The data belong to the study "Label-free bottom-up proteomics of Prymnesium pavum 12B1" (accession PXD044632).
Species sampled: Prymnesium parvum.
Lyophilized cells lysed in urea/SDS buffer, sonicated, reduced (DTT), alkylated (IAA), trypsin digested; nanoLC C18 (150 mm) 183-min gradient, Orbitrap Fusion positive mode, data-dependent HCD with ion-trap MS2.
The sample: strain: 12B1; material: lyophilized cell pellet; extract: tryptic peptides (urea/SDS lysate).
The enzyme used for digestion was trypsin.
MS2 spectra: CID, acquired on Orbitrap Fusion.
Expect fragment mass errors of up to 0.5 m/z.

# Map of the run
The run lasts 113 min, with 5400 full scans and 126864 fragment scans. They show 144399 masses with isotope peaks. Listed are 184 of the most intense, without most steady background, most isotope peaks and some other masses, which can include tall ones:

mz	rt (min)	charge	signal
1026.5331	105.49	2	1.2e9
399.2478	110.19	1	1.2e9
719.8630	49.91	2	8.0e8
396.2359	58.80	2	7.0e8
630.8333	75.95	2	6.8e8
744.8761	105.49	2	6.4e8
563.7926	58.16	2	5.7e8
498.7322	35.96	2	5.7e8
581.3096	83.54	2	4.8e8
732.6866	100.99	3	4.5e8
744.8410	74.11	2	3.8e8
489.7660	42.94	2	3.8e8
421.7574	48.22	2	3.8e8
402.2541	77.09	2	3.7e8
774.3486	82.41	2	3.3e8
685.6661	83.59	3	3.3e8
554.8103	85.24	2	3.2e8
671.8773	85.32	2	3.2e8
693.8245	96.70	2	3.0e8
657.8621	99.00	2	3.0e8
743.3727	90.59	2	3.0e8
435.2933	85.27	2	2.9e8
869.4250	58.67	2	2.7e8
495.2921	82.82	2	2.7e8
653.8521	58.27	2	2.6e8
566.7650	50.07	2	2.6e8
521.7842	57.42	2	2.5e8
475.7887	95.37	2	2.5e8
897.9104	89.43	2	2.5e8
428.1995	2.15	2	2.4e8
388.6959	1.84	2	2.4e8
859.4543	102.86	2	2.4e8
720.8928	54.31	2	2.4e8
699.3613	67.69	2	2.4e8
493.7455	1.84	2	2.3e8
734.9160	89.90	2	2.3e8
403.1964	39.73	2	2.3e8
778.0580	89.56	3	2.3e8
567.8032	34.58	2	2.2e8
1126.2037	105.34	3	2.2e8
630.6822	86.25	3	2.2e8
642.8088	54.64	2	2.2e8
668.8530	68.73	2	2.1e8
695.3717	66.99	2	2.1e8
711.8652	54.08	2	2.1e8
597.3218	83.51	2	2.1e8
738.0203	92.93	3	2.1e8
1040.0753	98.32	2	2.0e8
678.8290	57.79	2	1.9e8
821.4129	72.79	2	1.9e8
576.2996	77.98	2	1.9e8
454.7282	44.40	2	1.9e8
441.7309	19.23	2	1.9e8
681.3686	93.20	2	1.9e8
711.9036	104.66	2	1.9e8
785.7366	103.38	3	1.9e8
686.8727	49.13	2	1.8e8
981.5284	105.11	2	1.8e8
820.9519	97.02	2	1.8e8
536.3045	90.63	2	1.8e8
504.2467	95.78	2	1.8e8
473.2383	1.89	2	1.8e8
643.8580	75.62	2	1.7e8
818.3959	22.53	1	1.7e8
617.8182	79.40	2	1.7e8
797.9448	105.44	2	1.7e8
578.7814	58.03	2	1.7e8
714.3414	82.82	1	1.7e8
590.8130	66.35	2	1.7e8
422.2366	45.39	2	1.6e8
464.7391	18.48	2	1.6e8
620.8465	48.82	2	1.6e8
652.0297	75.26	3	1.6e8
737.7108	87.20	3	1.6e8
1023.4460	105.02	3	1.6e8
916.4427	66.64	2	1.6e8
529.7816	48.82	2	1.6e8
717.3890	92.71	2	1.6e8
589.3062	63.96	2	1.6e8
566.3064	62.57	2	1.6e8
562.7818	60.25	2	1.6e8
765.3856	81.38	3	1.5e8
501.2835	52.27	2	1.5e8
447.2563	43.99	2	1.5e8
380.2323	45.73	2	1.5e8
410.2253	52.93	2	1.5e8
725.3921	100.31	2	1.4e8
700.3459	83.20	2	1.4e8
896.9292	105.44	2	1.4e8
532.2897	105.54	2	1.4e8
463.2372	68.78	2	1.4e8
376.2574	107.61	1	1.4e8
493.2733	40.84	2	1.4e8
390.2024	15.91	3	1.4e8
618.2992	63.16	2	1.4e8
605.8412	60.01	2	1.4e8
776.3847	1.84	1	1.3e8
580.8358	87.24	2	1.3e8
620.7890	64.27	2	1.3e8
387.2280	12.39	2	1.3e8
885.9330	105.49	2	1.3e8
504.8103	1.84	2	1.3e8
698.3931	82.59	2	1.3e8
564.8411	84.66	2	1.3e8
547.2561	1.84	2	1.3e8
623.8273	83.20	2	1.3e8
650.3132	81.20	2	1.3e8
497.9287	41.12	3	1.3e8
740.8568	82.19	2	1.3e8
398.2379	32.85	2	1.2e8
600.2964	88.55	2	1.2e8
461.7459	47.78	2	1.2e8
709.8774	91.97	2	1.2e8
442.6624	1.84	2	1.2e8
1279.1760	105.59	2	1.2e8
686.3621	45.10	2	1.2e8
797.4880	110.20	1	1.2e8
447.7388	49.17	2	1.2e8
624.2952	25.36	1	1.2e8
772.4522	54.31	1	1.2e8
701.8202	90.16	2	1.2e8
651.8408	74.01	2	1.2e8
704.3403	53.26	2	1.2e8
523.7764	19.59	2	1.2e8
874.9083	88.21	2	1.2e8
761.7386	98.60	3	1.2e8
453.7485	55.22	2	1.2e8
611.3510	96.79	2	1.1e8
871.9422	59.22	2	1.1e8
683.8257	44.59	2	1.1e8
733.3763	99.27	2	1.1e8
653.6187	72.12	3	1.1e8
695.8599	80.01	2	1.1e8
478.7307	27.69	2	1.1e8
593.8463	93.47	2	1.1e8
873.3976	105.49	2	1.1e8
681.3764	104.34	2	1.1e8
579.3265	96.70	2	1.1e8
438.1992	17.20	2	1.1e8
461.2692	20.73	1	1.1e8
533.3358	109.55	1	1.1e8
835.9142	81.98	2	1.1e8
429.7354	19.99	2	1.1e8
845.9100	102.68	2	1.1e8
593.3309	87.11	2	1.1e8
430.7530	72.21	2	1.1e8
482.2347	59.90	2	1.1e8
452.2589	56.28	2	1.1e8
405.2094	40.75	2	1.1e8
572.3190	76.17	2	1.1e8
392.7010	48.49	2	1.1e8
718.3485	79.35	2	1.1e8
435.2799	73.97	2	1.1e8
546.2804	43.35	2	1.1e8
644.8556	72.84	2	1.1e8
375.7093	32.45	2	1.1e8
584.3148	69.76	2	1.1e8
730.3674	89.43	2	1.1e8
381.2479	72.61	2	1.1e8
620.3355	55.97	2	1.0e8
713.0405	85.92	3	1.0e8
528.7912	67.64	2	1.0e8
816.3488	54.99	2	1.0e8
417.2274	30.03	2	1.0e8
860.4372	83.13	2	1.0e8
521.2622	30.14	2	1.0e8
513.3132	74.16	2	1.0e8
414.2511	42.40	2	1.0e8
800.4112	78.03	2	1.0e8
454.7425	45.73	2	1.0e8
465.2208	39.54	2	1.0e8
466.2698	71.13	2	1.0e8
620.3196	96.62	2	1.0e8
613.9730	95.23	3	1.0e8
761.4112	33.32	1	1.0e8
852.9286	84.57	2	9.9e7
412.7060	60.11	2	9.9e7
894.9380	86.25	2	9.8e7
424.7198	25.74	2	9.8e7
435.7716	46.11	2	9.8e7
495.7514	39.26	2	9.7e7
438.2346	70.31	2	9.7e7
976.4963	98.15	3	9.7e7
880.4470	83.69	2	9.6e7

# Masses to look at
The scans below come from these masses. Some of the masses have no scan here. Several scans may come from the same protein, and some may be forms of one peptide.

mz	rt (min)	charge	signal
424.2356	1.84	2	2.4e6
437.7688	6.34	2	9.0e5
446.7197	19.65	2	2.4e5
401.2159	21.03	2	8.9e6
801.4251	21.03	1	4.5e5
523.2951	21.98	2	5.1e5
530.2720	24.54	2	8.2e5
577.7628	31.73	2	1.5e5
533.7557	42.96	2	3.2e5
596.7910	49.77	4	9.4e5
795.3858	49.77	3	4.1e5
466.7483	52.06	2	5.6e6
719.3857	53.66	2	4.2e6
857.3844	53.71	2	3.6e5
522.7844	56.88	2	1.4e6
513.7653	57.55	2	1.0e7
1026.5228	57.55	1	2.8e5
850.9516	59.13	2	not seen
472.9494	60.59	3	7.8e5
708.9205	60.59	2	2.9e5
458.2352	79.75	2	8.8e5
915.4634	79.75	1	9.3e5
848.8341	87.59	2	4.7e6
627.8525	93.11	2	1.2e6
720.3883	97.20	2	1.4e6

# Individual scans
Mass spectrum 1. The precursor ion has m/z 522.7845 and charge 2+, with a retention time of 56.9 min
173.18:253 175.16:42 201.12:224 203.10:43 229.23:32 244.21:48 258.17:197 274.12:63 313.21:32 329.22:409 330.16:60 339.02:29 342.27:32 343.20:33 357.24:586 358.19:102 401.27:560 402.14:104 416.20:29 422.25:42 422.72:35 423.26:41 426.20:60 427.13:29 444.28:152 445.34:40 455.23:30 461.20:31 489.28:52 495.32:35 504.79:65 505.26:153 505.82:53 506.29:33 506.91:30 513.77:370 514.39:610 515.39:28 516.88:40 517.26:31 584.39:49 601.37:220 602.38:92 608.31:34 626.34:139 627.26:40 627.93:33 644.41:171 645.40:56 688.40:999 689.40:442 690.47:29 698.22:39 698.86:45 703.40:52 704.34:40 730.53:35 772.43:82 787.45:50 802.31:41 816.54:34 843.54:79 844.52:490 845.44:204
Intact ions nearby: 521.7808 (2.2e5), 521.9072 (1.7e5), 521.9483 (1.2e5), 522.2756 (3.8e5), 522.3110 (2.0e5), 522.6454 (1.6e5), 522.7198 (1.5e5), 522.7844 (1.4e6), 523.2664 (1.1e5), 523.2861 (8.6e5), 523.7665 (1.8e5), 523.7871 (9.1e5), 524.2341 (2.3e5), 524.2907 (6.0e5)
Peak annotations:
- 175.16: y1 +R
- 401.27: y3 +PE
- 601.37: y5 +SL
- 688.40: y6 +S
- 787.45: y7 +V
- 844.52: y8 +G
- 201.12: b2 +SL
- 258.17: b3 +G
- 357.24: b4 +V
- 444.28: b5 +S
- 644.41: b7 +SL
- 584.39: y5-NH3
- 426.20: b5-H2O
- 626.34: b7-H2O
- 173.18: a2
- 329.22: a4
- 513.77: precursor-H2O^2+
- 358.19: b4 13C
- 402.14: y3 13C
- 445.34: b5 13C
- 602.38: y5 13C
- 627.26: b7-H2O 13C
- 645.40: b7 13C
- 689.40: y6 13C
- 845.44: y8 13C
Rank 1: SLGVSSLPER
Chance of being right: 0.99
Also possible: n/a
Source protein: Methyltransferase FkbM domain-containing protein (AB1Y20_007468, A0AB34IYP6)

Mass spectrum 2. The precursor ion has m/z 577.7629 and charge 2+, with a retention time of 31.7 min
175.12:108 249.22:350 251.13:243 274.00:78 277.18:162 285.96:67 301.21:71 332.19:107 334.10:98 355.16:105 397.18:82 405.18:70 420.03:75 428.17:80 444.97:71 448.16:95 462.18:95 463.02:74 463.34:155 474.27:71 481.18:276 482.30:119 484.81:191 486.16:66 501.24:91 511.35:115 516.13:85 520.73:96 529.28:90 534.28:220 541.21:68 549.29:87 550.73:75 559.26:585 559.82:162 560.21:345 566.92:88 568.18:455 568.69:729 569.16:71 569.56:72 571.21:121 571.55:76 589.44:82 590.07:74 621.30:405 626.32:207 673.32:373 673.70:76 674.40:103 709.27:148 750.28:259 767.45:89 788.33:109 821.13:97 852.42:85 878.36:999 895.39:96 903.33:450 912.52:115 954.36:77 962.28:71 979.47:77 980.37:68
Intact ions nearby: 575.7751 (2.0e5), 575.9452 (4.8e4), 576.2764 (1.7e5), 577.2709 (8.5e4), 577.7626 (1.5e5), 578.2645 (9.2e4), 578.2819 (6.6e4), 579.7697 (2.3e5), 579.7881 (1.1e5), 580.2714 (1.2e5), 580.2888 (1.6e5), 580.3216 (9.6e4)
Peak annotations:
- 175.12: y1 +R
- 463.34: y3 +C(cam)Q
- 621.30: y5 +SA
- 750.28: y6 +E
- 878.36: y8 +GA
- 277.18: b2 +YL
- 334.10: b3 +G
- 405.18: b4 +A
- 852.42: b8
- 962.28: b9-H2O
- 249.22: a2
- 534.28: y4 or b5
- 568.69: precursor-H2O^2+
Rank 1: YLGAESAC(cam)QR
Chance of being right: 0.99
Also possible: n/a
Source protein: GDP-mannose 4,6-dehydratase (AB1Y20_003405, A0AB34JEV0)

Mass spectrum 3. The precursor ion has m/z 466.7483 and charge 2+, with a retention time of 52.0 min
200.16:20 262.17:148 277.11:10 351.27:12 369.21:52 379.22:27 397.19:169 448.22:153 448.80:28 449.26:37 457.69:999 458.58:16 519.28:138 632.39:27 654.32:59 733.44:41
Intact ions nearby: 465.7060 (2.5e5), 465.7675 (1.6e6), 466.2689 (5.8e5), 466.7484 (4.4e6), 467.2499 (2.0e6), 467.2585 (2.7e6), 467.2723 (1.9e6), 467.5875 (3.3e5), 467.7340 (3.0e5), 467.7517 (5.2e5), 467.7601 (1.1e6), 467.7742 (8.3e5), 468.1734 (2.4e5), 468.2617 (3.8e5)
Peak annotations:
- 262.17: y2 +SR
- 448.22: y3 +W
- 519.28: y4 +A
- 632.39: y5 +L
- 733.44: y6 +T
- 200.16: b2 +QA
- 397.19: b4-NH3
- 654.32: b6-NH3
- 457.69: precursor-H2O^2+
Rank 1: QATLAWSR
Chance of being right: 0.99
Also possible: n/a
Source protein: Uncharacterized protein (AB1Y20_014159, A0AB34IFF9)

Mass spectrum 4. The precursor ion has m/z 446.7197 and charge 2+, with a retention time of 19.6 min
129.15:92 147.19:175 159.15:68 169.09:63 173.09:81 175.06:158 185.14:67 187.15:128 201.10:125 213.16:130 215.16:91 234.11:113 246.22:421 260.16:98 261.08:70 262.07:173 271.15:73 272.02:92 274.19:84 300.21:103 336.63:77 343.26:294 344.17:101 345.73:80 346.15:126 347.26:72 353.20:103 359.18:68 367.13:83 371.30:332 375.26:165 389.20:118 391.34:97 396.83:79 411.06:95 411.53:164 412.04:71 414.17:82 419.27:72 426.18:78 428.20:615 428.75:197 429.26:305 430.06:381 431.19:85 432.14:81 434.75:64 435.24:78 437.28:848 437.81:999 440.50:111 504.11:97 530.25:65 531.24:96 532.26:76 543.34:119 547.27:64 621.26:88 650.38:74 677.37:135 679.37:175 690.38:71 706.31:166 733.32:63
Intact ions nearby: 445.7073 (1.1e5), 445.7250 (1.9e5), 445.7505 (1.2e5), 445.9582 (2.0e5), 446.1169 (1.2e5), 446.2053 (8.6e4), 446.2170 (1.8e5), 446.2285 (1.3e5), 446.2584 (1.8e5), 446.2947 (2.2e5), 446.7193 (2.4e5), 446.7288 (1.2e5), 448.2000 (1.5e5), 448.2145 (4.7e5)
Peak annotations:
- 175.06: y1 +R
- 262.07: y2 +S
- 504.11: y4 +IE
- 706.31: y6 +DS
- 187.15: b2 +VS
- 389.20: b4 +DS
- 169.09: b2-H2O
- 159.15: a2
- 274.19: a3
- 690.38: a7
- 437.81: precursor-H2O^2+
Rank 1: VSDSIESR
Chance of being right: 0.80
Also possible: n/a
Source protein: AAA+ ATPase domain-containing protein (AB1Y20_011111, A0AB34IND3), if the peptide is right

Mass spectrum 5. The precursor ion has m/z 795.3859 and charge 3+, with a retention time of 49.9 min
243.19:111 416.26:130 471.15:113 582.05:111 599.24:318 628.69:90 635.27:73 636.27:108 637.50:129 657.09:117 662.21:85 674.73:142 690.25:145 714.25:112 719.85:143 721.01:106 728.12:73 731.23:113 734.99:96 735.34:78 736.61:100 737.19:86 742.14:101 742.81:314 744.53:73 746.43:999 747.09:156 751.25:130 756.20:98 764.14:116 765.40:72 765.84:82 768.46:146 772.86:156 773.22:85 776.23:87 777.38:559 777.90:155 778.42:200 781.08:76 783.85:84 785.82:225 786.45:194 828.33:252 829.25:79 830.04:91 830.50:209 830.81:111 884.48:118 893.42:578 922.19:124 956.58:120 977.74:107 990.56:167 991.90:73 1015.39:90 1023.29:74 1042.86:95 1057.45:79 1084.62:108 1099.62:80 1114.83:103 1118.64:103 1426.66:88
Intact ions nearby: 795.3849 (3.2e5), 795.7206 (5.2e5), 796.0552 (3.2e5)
Peak annotations:
- 830.50: y8
- 637.50: y12^2+
- 765.84: y14^2+ +EK
- 893.42: y17^2+ +PTG
- 1042.86: y20^2+ +EGL
- 1099.62: y21^2+ +L
- 599.24: b6
- 1426.66: b14
- 714.25: b14^2+
- 777.90: b15^2+ +K
Rank 1: GELEGLPTGEKDEAKPTAGEAER
Chance of being right: 0.90
Also possible: n/a
Source protein: Methyltransferase FkbM domain-containing protein (AB1Y20_007468, A0AB34IYP6)

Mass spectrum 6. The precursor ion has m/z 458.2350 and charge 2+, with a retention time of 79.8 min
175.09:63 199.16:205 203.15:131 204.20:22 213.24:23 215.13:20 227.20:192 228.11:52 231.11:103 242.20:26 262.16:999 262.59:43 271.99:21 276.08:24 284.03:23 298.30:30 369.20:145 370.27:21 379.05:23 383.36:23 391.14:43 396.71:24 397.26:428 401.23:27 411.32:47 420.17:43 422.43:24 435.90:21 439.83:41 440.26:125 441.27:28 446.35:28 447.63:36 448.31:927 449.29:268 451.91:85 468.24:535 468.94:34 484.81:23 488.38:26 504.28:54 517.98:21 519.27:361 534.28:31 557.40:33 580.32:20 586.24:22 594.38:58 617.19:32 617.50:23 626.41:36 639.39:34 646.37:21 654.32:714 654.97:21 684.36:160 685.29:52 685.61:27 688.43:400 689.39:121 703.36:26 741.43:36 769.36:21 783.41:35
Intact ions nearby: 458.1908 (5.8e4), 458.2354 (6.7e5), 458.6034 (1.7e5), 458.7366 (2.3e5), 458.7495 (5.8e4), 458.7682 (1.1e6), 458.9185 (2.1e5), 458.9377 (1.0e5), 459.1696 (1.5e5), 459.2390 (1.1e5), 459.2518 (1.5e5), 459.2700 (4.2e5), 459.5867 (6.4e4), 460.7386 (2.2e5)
Against scan 3, the neutral mass is about 17.03 Da lighter. The peaks in common include scan 3's y2, y3 and y4.
Peak annotations:
- 175.09: y1 +R
- 262.16: y2 +S
- 448.31: y3 +W
- 519.27: y4 +A
- 284.03: b3 +(pyro)-QAT
- 397.26: b4 +L
- 468.24: b5 +A
- 654.32: b6 +W
- 741.43: b7 +S
- 369.20: a4
- 440.26: a5
Rank 1: (pyro)-QATLAWSR
Chance of being right: 0.85
Also possible: n/a
Source protein: Uncharacterized protein (AB1Y20_014159, A0AB34IFF9)

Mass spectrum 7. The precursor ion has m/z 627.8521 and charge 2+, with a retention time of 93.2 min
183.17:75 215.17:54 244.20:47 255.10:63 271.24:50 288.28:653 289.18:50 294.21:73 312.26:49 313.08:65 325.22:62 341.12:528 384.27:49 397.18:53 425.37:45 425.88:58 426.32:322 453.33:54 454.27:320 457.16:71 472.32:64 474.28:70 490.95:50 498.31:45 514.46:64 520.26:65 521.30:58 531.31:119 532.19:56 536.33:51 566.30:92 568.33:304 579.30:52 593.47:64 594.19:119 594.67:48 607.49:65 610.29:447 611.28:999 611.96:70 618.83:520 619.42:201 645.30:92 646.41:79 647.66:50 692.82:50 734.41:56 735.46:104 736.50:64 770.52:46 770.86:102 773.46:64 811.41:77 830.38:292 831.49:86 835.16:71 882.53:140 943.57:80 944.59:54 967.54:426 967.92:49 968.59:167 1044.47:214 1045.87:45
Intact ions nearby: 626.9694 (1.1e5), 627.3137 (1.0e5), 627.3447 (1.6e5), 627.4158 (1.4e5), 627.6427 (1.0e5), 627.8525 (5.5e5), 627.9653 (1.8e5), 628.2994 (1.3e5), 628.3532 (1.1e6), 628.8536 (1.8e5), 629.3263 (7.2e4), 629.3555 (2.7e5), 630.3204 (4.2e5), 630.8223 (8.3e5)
Peak annotations:
- 288.28: y2 +IR
- 645.30: y5 +LED
- 773.46: y6 +Q
- 830.38: y7 +G
- 943.57: y8 +L
- 472.32: y8^2+
- 1044.47: y9 +T
- 579.30: y10^2+ +L
- 312.26: b3 +PLT
- 425.37: b4 +L
- 610.29: b6 +GQ
- 967.54: b9 +LED
- 294.21: b3-H2O
- 183.17: a2
- 397.18: a4
- 618.83: precursor-H2O^2+
- 831.49: y7 13C
- 944.59: y8 13C
Rank 1: PLTLGQLEDIR
Chance of being right: 0.99
Also possible: n/a
Source protein: Methyltransferase FkbM domain-containing protein (AB1Y20_007468, A0AB34IYP6)

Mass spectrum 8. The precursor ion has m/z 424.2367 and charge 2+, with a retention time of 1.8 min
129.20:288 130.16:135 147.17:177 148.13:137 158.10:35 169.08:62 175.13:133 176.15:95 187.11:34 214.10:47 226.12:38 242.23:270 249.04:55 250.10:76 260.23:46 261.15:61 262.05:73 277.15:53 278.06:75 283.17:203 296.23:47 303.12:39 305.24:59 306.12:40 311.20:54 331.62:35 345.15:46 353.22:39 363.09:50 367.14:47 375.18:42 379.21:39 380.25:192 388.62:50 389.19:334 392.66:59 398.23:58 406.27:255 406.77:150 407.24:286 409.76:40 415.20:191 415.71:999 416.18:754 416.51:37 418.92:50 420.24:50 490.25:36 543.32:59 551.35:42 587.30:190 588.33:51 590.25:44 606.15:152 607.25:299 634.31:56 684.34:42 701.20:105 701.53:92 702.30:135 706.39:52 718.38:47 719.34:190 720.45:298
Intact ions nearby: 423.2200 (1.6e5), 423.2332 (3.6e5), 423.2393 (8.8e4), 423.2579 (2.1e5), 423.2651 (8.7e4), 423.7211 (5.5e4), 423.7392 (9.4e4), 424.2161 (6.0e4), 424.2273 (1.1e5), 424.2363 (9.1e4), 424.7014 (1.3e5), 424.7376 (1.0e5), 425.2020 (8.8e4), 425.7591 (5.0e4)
Peak annotations:
- 147.17: y1 +K
- 260.23: y2 +L
- 718.38: y6
- 129.20: y1-H2O
- 242.23: y2-H2O
- 311.20: b3-H2O
- 684.34: b6-NH3
- 701.53: b6 or y6-NH3
- 415.71: precursor-H2O^2+
- 416.18: precursor-NH3^2+
Rank 1: EAQMKLK
Chance of being right: 0.55
Also possible: n/a

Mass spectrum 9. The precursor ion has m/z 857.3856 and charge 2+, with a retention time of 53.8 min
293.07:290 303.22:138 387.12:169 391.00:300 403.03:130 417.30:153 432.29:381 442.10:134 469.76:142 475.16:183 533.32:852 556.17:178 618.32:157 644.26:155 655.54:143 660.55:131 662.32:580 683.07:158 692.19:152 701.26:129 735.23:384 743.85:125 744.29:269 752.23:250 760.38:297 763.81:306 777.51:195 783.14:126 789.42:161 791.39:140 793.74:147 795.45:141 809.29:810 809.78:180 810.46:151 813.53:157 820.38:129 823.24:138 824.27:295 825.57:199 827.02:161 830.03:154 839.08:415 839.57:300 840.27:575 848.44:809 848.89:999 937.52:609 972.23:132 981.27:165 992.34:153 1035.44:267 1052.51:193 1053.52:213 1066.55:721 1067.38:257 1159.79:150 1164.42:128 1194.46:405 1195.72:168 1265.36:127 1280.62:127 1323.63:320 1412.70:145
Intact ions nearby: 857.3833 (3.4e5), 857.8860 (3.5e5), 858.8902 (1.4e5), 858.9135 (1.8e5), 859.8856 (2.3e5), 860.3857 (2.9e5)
Peak annotations:
- 303.22: y2 +QR
- 432.29: y3 +E
- 533.32: y4 +T
- 662.32: y5 +E
- 809.29: y6 +F
- 937.52: y7 +Q
- 1066.55: y8 +E
- 1194.46: y9 +Q
- 1323.63: y10 +E
- 743.85: y11^2+ +Y
- 777.51: b6
- 1052.51: b8 +QF
- 791.39: y6-H2O
- 760.38: b6-NH3
- 1035.44: b8-NH3
- 848.44: precursor-H2O^2+
- 1067.38: y8 13C
Rank 1: QVYEQEQFETEQR
Chance of being right: 0.99
Also possible: n/a
Source protein: AAA+ ATPase domain-containing protein (AB1Y20_011111, A0AB34IND3)

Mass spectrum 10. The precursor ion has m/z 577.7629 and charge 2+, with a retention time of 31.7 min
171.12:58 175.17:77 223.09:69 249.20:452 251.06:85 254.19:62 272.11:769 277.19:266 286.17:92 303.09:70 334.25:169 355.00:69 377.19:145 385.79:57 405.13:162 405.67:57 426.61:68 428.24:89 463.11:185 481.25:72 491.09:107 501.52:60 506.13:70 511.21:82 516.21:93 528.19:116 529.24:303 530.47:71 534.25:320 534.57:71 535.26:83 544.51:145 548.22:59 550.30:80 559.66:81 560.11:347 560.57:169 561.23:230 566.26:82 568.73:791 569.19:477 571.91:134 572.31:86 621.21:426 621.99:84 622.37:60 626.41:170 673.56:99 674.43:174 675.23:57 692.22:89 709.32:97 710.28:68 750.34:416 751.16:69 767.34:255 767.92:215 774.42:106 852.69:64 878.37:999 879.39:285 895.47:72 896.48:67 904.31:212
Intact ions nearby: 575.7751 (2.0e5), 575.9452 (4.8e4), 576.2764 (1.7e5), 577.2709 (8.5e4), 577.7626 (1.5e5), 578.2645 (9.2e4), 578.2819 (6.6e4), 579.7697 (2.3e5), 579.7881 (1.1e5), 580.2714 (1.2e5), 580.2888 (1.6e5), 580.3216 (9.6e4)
Same precursor as scan 2 and at about the same time. Recurring here: that scan's b2, b3, b4, y1, y3, y5, y6 and y8.
Peak annotations:
- 175.17: y1 +R
- 303.09: y2 +Q
- 463.11: y3 +C(cam)
- 621.21: y5 +SA
- 750.34: y6 +E
- 878.37: y8 +GA
- 277.19: b2 +YL
- 334.25: b3 +G
- 405.13: b4 +A
- 692.22: b7 +ESA
- 286.17: y2-NH3
- 249.20: a2
- 377.19: a4
- 516.21: b5-H2O or y4-H2O
- 534.25: y4 or b5
- 568.73: precursor-H2O^2+
- 751.16: y6 13C
- 879.39: y8 13C
Rank 1: YLGAESAC(cam)QR
Chance of being right: 0.99
Also possible: n/a
Source protein: GDP-mannose 4,6-dehydratase (AB1Y20_003405, A0AB34JEV0)

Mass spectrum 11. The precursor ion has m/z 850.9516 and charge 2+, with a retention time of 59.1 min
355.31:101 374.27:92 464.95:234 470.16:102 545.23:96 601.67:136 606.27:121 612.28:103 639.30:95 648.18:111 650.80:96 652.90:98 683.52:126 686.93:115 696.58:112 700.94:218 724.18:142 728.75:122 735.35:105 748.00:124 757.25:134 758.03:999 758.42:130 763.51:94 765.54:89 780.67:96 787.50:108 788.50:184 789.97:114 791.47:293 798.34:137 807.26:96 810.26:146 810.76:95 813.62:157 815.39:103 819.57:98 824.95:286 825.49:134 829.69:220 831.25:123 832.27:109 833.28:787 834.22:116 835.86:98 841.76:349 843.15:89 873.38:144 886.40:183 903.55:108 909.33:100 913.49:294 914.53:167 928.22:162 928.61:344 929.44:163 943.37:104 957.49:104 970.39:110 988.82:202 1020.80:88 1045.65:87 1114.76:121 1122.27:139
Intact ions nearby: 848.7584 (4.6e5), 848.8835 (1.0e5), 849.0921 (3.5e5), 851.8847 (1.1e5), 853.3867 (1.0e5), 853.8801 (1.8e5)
Peak annotations: no assignments
Rank 1: no confident match

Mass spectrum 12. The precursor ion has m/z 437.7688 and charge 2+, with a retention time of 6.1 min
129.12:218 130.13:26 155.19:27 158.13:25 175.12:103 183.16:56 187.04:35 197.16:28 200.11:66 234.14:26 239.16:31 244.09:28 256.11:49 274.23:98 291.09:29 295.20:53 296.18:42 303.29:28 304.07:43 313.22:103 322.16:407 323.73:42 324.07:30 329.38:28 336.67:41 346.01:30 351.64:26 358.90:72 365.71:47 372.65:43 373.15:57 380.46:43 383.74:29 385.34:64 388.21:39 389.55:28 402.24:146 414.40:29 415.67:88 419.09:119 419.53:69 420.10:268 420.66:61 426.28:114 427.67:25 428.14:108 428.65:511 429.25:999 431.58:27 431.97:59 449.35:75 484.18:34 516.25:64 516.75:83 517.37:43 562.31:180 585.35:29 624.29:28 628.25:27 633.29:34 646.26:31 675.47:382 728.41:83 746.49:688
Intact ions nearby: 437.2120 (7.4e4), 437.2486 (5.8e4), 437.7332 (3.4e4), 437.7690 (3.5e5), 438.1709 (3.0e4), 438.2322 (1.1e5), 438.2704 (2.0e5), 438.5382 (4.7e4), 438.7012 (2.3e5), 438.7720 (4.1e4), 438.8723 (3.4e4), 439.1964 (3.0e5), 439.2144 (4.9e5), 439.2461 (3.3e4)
Peak annotations:
- 234.14: y2 +SK
- 562.31: y5 +LSQ
- 675.47: y6 +L
- 746.49: y7 +A
- 200.11: b2 +KA
- 313.22: b3 +L
- 426.28: b4 +L
- 728.41: b7 +SQS
- 129.12: y1-H2O
- 183.16: b2-NH3
- 295.20: b3-H2O
- 624.29: b6-NH3
- 428.65: precursor-H2O^2+
Rank 1: KALLSQSK
Chance of being right: 0.99
Also possible: n/a
Source protein: Succinate--CoA ligase [ADP-forming] subunit alpha, mitochondrial (AB1Y20_003995, A0AB34J7W1)

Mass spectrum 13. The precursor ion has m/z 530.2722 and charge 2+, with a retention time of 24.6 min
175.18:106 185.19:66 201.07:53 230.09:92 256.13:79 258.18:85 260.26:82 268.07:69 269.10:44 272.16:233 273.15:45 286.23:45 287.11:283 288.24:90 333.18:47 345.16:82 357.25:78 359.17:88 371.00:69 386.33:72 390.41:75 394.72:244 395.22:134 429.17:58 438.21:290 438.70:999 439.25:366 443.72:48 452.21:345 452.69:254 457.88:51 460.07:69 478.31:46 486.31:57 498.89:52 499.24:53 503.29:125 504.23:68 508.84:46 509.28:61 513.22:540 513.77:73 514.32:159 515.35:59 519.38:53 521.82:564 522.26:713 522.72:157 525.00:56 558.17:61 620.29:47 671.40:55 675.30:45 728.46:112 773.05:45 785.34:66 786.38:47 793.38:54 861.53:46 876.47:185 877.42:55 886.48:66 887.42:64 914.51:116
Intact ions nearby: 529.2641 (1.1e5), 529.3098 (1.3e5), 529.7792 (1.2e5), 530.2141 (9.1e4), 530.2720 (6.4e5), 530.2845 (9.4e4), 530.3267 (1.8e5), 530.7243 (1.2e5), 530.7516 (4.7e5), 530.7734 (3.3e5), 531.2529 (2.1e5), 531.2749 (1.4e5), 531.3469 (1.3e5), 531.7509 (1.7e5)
Peak annotations: no assignments
Rank 1: no reliable match

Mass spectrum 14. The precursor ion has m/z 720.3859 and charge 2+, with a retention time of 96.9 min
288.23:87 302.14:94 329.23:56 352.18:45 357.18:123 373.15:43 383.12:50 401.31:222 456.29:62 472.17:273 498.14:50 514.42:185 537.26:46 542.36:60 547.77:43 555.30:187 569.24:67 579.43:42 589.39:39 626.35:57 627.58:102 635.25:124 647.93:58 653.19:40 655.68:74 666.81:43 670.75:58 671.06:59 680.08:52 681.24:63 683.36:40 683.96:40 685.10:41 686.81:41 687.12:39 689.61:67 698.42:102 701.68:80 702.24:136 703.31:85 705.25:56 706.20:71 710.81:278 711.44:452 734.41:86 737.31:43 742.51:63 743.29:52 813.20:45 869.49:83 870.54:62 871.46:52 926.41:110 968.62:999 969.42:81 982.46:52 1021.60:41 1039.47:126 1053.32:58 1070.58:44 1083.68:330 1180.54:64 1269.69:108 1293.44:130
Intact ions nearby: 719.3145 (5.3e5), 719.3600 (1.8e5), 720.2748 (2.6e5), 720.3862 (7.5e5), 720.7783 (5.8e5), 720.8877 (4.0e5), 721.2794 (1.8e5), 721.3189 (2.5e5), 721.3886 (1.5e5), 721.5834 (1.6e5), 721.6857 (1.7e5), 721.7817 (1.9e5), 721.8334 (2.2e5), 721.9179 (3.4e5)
Peak annotations:
- 288.23: y2 +LR
- 401.31: y3 +L
- 514.42: y4 +I
- 627.58: y5 +I
- 742.51: y6 +D
- 968.62: y8 +PE
- 1083.68: y9 +D
- 542.36: y9^2+
- 1269.69: y11 +GE
- 635.25: y11^2+
- 671.06: y12^2+ +A
- 357.18: b4
- 472.17: b5 +D
- 569.24: b6 +P
- 698.42: b7 +E
- 926.41: b9 +DI
- 1039.47: b10 +I
- 1021.60: b10-H2O
- 329.23: a4
- 711.44: precursor-H2O^2+
- 969.42: y8 13C
Rank 1: VAGEDPEDIILLR
Chance of being right: 0.99
Also possible: n/a
Source protein: AAA+ ATPase domain-containing protein (AB1Y20_011111, A0AB34IND3)

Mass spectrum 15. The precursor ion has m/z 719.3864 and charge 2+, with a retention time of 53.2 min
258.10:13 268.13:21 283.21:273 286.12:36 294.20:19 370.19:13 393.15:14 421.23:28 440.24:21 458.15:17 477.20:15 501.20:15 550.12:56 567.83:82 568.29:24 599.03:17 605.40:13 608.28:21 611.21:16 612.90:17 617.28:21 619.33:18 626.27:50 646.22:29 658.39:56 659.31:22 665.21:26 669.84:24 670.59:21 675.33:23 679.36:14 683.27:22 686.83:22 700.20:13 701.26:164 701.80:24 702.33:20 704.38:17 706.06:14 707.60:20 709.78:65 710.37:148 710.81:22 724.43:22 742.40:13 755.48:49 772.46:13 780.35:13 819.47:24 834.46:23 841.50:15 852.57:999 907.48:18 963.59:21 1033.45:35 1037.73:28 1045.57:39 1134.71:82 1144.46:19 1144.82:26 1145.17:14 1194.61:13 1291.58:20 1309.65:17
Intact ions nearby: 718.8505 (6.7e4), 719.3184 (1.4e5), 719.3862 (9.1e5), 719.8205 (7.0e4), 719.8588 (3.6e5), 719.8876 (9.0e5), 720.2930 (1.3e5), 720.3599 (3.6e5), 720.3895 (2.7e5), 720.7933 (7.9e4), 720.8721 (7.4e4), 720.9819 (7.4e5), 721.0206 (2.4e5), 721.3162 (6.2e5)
Peak annotations:
- 294.20: y2 +FK
- 658.39: y6
- 755.48: y7 +P
- 852.57: y8 +P
- 1037.73: y10 +GK
- 1134.71: y11 +P
- 567.83: y11^2+
- 683.27: b7
- 1045.57: b11
- 963.59: y9-NH3
- 286.12: b3-H2O
- 440.24: b5-H2O
- 568.29: b6-H2O
- 710.37: precursor-H2O^2+
- 659.31: y6 13C
Rank 1: (ac)-SSSPGKPPPPAVFK
Chance of being right: 0.99
Also possible: n/a
Source protein: Succinate--CoA ligase [ADP-forming] subunit alpha, mitochondrial (AB1Y20_003995, A0AB34J7W1)

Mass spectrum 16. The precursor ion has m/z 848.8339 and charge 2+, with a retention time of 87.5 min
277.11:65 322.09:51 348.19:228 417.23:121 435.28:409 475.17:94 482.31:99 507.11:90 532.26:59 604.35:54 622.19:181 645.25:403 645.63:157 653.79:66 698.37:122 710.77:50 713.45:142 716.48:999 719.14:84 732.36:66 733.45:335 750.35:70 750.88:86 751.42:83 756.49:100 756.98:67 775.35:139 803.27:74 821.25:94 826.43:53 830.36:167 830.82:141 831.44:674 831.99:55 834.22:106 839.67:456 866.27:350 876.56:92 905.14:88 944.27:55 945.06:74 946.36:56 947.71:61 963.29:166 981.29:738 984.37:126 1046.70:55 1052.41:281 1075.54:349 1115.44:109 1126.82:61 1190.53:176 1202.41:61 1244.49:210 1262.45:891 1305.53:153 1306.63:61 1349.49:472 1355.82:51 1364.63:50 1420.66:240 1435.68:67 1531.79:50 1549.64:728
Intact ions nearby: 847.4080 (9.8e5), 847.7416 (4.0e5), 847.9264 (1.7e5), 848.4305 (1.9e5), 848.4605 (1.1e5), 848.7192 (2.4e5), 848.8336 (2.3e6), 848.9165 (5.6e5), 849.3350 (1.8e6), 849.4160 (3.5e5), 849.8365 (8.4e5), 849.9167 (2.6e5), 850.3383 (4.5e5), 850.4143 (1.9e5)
Peak annotations:
- 277.11: y2 +EE
- 507.11: y4 +DD
- 622.19: y5 +D
- 751.42: y6 +E
- 866.27: y7 +D
- 981.29: y8 +D
- 1052.41: y9 +A
- 1262.45: y11 +PL
- 1349.49: y12 +S
- 348.19: b3 +YAL
- 435.28: b4 +S
- 532.26: b5 +P
- 645.25: b6 +L
- 716.48: b7 +A
- 831.44: b8 +D
- 946.36: b9 +D
- 1075.54: b10 +E
- 1190.53: b11 +D
- 1305.53: b12 +D
- 1420.66: b13 +D
- 1549.64: b14 +E
- 963.29: y8-H2O
- 1244.49: y11-H2O
- 417.23: b4-H2O
- 698.37: b7-H2O
- 839.67: precursor-H2O^2+
- 1306.63: b12 13C
Rank 1: YALSPLADDEDDDEE
Chance of being right: 0.99
Also possible: n/a
Source protein: Uncharacterized protein (AB1Y20_014159, A0AB34IFF9)

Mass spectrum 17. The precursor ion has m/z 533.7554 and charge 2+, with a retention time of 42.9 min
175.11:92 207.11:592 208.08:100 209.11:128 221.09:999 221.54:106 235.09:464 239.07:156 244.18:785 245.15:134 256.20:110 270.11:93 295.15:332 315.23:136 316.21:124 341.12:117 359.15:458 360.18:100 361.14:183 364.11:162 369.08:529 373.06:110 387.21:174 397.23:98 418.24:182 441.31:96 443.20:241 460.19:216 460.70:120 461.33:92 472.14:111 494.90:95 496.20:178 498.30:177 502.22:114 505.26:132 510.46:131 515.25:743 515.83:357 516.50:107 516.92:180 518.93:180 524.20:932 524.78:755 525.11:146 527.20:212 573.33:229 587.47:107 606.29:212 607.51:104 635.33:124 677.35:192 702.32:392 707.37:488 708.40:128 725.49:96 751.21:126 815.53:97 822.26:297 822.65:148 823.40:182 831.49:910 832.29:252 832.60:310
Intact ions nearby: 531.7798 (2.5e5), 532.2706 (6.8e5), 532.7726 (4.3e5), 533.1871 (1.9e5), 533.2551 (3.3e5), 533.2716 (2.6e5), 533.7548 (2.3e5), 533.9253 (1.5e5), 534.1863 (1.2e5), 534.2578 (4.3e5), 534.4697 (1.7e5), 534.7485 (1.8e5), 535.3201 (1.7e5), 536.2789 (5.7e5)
Peak annotations:
- 244.18: y2 +PK
- 359.15: y3 +D
- 460.19: y4 +T
- 573.33: y5 +L
- 702.32: y6 +E
- 831.49: y7 +E
- 235.09: b2 +AY
- 364.11: b3 +E
- 606.29: b5 +EL
- 707.37: b6 +T
- 822.26: b7 +D
- 443.20: y4-NH3
- 207.11: a2
- 524.20: precursor-H2O^2+
- 360.18: y3 13C
- 708.40: b6 13C
- 832.29: y7 13C
Rank 1: AYEELTDPK as its M+1 isotope
Chance of being right: 0.99
Also possible: n/a
Source protein: AAA+ ATPase domain-containing protein (AB1Y20_011111, A0AB34IND3)

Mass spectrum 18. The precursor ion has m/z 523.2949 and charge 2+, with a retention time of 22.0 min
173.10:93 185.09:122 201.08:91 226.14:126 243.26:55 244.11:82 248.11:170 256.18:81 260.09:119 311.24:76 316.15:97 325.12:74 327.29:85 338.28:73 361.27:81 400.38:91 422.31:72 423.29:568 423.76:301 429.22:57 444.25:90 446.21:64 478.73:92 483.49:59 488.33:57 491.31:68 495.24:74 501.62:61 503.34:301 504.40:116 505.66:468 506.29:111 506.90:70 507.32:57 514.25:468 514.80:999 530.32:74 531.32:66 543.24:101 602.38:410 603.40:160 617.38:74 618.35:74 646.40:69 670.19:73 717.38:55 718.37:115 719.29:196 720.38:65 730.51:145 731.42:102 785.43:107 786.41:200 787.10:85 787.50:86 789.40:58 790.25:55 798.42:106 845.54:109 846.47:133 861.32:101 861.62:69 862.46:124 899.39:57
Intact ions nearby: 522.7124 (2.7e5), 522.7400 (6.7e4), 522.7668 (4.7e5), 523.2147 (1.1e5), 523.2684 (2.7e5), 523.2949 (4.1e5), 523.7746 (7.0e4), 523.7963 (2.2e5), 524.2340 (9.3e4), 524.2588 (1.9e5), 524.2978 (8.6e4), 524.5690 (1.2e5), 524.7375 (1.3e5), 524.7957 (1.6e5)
Peak annotations:
- 248.11: y2 +TK
- 361.27: y3 +L
- 503.34: y5 +AA
- 602.38: y6 +V
- 730.51: y7 +K
- 845.54: y8 +D
- 423.29: y8^2+
- 201.08: b2 +AE
- 316.15: b3 +D
- 444.25: b4 +K
- 543.24: b5 +V
- 798.42: b8 +AAL
- 899.39: b9 +T
- 173.10: a2
- 514.25: precursor-H2O^2+
- 504.40: y5 13C
- 603.40: y6 13C
Rank 1: AEDKVAALTK
Chance of being right: 0.99
Also possible: n/a
Source protein: Succinate--CoA ligase [ADP-forming] subunit alpha, mitochondrial (AB1Y20_003995, A0AB34J7W1)

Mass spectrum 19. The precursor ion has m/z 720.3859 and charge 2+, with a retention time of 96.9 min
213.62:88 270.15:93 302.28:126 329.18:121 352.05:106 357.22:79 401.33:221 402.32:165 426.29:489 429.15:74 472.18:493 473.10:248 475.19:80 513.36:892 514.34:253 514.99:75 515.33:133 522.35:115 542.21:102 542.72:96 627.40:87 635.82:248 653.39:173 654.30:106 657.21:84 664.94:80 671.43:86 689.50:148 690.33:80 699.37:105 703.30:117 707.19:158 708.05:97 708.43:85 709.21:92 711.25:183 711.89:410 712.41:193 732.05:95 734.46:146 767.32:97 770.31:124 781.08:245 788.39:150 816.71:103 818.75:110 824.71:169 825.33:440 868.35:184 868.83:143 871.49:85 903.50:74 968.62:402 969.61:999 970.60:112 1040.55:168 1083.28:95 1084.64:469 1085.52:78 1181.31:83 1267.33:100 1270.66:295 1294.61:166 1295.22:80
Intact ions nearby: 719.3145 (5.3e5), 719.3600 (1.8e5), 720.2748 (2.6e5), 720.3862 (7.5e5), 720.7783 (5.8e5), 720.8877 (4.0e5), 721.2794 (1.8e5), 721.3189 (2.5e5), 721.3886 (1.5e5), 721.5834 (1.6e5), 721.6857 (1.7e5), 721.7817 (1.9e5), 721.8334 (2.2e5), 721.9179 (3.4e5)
Same precursor as scan 14 and at about the same time. The peaks in common include that scan's b4, b5, y3, y5, y8 and y9^2+.
Peak annotations:
- 401.33: y3 +LLR
- 627.40: y5 +II
- 871.49: y7 +ED
- 968.62: y8 +P
- 542.21: y9^2+ +D
- 357.22: b4
- 472.18: b5 +D
- 270.15: y2-H2O
- 329.18: a4
- 711.25: precursor-H2O^2+
Rank 1: VAGEDPEDIILLR
Chance of being right: 0.99
Also possible: n/a
Source protein: AAA+ ATPase domain-containing protein (AB1Y20_011111, A0AB34IND3)

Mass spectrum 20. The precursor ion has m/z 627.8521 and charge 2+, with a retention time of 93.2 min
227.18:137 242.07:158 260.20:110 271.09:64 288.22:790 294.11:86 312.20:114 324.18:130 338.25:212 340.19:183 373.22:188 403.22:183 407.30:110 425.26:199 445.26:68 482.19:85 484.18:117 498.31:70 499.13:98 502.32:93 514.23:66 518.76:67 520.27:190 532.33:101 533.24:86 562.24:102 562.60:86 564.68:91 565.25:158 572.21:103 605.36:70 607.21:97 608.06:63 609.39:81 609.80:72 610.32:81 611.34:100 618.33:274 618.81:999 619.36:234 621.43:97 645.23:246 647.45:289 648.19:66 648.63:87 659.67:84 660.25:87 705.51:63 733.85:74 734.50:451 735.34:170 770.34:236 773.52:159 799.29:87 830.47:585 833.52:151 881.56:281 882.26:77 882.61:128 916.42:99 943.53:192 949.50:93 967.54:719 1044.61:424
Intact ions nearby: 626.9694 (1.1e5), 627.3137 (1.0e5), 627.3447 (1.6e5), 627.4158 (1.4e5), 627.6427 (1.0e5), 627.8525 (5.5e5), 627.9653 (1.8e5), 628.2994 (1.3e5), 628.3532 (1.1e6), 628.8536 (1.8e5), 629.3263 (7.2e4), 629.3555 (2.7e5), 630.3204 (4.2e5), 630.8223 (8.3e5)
Same precursor as scan 7 and at about the same time. Shared peaks include that scan's b4, b9, y2, y5, y6, y7, y8 and y9.
Peak annotations:
- 288.22: y2 +IR
- 403.22: y3 +D
- 532.33: y4 +E
- 645.23: y5 +L
- 773.52: y6 +Q
- 830.47: y7 +G
- 943.53: y8 +L
- 1044.61: y9 +T
- 312.20: b3 +PLT
- 425.26: b4 +L
- 482.19: b5 +G
- 967.54: b9
- 271.09: y2-NH3
- 514.23: y4-H2O
- 294.11: b3-H2O
- 407.30: b4-H2O
- 705.51: b7-H2O
- 949.50: b9-H2O
- 618.81: precursor-H2O^2+
Rank 1: PLTLGQLEDIR
Chance of being right: 0.99
Also possible: n/a
Source protein: Methyltransferase FkbM domain-containing protein (AB1Y20_007468, A0AB34IYP6)

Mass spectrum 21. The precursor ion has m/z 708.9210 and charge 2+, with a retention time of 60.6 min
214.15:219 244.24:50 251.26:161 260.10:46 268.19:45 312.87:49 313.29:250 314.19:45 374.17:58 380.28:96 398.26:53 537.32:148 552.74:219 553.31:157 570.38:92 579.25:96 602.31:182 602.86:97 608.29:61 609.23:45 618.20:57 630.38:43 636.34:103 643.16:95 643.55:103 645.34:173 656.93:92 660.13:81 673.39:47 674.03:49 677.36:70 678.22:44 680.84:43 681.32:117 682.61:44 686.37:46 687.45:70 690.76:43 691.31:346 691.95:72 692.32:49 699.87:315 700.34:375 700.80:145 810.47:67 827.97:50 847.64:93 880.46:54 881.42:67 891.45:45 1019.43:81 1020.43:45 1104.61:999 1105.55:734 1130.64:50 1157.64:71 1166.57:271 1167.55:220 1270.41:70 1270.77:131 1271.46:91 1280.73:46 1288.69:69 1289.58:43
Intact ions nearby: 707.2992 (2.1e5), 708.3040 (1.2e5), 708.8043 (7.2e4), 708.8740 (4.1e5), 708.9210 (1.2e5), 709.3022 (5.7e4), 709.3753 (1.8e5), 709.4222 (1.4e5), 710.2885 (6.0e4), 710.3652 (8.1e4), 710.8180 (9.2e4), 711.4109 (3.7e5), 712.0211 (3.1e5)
Peak annotations:
- 260.10: y2 +IK
- 645.34: y6
- 847.64: y8 +TT
- 537.32: y10^2+ +LL
- 1130.64: y11 +G
- 1288.69: y13 +GT
- 570.38: b6
- 1157.64: b12
- 1270.77: b13 +I
- 553.31: b6-NH3
- 700.34: precursor-H2O^2+
- 1289.58: y13 13C
Rank 1: KGTGLLTTTANVIK
Chance of being right: 0.99
Also possible: n/a
Source protein: Mitochondrial carrier protein (AB1Y20_022212, A0AB34JGF3)

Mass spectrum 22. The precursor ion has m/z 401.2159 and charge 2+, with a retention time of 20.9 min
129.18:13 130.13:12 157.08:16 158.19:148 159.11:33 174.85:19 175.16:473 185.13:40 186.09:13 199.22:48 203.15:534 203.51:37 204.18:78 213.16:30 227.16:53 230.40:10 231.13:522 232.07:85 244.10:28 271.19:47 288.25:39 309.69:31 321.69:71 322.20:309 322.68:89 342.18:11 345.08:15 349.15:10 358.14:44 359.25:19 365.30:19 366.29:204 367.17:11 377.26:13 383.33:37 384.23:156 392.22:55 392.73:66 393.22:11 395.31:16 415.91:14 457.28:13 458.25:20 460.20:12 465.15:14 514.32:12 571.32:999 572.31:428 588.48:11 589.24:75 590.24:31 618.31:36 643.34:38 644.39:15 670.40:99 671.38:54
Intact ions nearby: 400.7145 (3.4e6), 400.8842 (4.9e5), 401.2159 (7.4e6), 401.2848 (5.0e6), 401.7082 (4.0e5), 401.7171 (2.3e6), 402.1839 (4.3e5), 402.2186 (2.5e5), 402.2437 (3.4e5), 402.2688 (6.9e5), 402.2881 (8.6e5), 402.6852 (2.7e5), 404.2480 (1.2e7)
Peak annotations:
- 244.10: y2 +PK
- 358.14: y3 +N
- 571.32: y6 +GGV
- 670.40: y7 +V
- 231.13: b2 +MV
- 288.25: b3 +G
- 227.16: y2-NH3
- 213.16: b2-H2O
- 203.15: a2
- 392.22: precursor-H2O^2+
- 572.31: y6 13C
- 671.38: y7 13C
Rank 1: MVGGVNPK
Chance of being right: 0.99
Also possible: n/a
Source protein: Succinate--CoA ligase [ADP-forming] subunit alpha, mitochondrial (AB1Y20_003995, A0AB34J7W1)

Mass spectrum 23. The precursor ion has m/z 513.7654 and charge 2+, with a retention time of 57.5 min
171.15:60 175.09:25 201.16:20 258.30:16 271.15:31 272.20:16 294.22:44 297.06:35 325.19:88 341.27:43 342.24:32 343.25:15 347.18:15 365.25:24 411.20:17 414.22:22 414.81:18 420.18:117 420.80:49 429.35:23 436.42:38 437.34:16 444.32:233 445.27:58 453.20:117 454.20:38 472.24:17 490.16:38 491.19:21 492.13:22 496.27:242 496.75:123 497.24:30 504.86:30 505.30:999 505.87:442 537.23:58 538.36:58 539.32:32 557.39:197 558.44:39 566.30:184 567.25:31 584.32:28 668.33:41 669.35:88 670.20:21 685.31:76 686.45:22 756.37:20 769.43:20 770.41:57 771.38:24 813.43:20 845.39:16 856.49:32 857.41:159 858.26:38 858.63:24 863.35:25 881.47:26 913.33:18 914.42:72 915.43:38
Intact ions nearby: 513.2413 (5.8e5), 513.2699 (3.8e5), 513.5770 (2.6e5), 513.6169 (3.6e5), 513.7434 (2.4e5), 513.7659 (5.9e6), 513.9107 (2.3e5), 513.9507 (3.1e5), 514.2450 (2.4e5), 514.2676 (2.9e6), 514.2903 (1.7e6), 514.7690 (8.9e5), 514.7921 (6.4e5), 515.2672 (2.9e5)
Peak annotations:
- 294.22: y2 +FK
- 365.25: y3 +A
- 436.42: y4 +A
- 537.23: y5 +T
- 668.33: y6 +M
- 769.43: y7 +T
- 856.49: y8 +S
- 171.15: b2 +LG
- 490.16: b5 +STM
- 341.27: b4-H2O
- 472.24: b5-H2O
Rank 1: LGSTMTAAFK
Chance of being right: 0.99
Also possible: n/a
Source protein: Succinate--CoA ligase [ADP-forming] subunit alpha, mitochondrial (AB1Y20_003995, A0AB34J7W1)

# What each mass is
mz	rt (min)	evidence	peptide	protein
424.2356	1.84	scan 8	EAQMKLK (uncertain)	-
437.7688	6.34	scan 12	KALLSQSK	Succinate--CoA ligase [ADP-forming] subunit alpha, mitochondrial (A0AB34J7W1)
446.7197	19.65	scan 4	VSDSIESR (uncertain)	AAA+ ATPase domain-containing protein (A0AB34IND3), if the peptide is right
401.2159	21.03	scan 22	MVGGVNPK	Succinate--CoA ligase [ADP-forming] subunit alpha, mitochondrial (A0AB34J7W1)
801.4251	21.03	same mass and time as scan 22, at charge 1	MVGGVNPK	Succinate--CoA ligase [ADP-forming] subunit alpha, mitochondrial (A0AB34J7W1)
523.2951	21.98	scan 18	AEDKVAALTK	Succinate--CoA ligase [ADP-forming] subunit alpha, mitochondrial (A0AB34J7W1)
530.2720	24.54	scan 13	no label	-
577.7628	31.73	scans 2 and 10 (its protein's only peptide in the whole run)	YLGAESAC(cam)QR	GDP-mannose 4,6-dehydratase (A0AB34JEV0) (rests on one peptide)
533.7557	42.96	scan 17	AYEELTDPK as its M+1 isotope	AAA+ ATPase domain-containing protein (A0AB34IND3)
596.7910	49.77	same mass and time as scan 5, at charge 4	GELEGLPTGEKDEAKPTAGEAER	Methyltransferase FkbM domain-containing protein (A0AB34IYP6)
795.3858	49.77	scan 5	GELEGLPTGEKDEAKPTAGEAER	Methyltransferase FkbM domain-containing protein (A0AB34IYP6)
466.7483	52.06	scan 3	QATLAWSR	Uncharacterized protein (A0AB34IFF9)
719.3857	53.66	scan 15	(ac)-SSSPGKPPPPAVFK	Succinate--CoA ligase [ADP-forming] subunit alpha, mitochondrial (A0AB34J7W1)
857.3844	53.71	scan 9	QVYEQEQFETEQR	AAA+ ATPase domain-containing protein (A0AB34IND3)
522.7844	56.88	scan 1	SLGVSSLPER	Methyltransferase FkbM domain-containing protein (A0AB34IYP6)
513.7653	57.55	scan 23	LGSTMTAAFK	Succinate--CoA ligase [ADP-forming] subunit alpha, mitochondrial (A0AB34J7W1)
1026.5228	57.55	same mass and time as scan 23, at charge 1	LGSTMTAAFK	Succinate--CoA ligase [ADP-forming] subunit alpha, mitochondrial (A0AB34J7W1)
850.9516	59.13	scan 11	no label	-
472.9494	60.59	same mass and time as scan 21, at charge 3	KGTGLLTTTANVIK	Mitochondrial carrier protein (A0AB34JGF3)
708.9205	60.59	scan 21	KGTGLLTTTANVIK	Mitochondrial carrier protein (A0AB34JGF3)
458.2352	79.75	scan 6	(pyro)-QATLAWSR	Uncharacterized protein (A0AB34IFF9)
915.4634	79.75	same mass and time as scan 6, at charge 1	(pyro)-QATLAWSR	Uncharacterized protein (A0AB34IFF9)
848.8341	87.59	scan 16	YALSPLADDEDDDEE	Uncharacterized protein (A0AB34IFF9)
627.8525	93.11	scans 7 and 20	PLTLGQLEDIR	Methyltransferase FkbM domain-containing protein (A0AB34IYP6)
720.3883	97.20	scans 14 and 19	VAGEDPEDIILLR	AAA+ ATPase domain-containing protein (A0AB34IND3)

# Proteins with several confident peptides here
- Scans 1, 5, 7 and 20: 3 peptides of Methyltransferase FkbM domain-containing protein (AB1Y20_007468, A0AB34IYP6). These scans cover residues 345-355, 432-441 and 454-476 of its 987 residues.
- Scans 3, 6 and 16: 2 peptides of Uncharacterized protein (AB1Y20_014159, A0AB34IFF9). These scans cover residues 102-109 and 123-137 of its 137 residues.
- Scans 9, 14, 17 and 19: 3 peptides of AAA+ ATPase domain-containing protein (AB1Y20_011111, A0AB34IND3). These scans cover residues 836-848, 2058-2070 and 2772-2780 of its 3681 residues. Scan 4 may belong here too.
- Scans 12, 15, 18, 22 and 23: 5 peptides of Succinate--CoA ligase [ADP-forming] subunit alpha, mitochondrial (AB1Y20_003995, A0AB34J7W1). These scans cover residues 2-15, 43-50, 118-125, 269-278 and 290-299 of its 304 residues.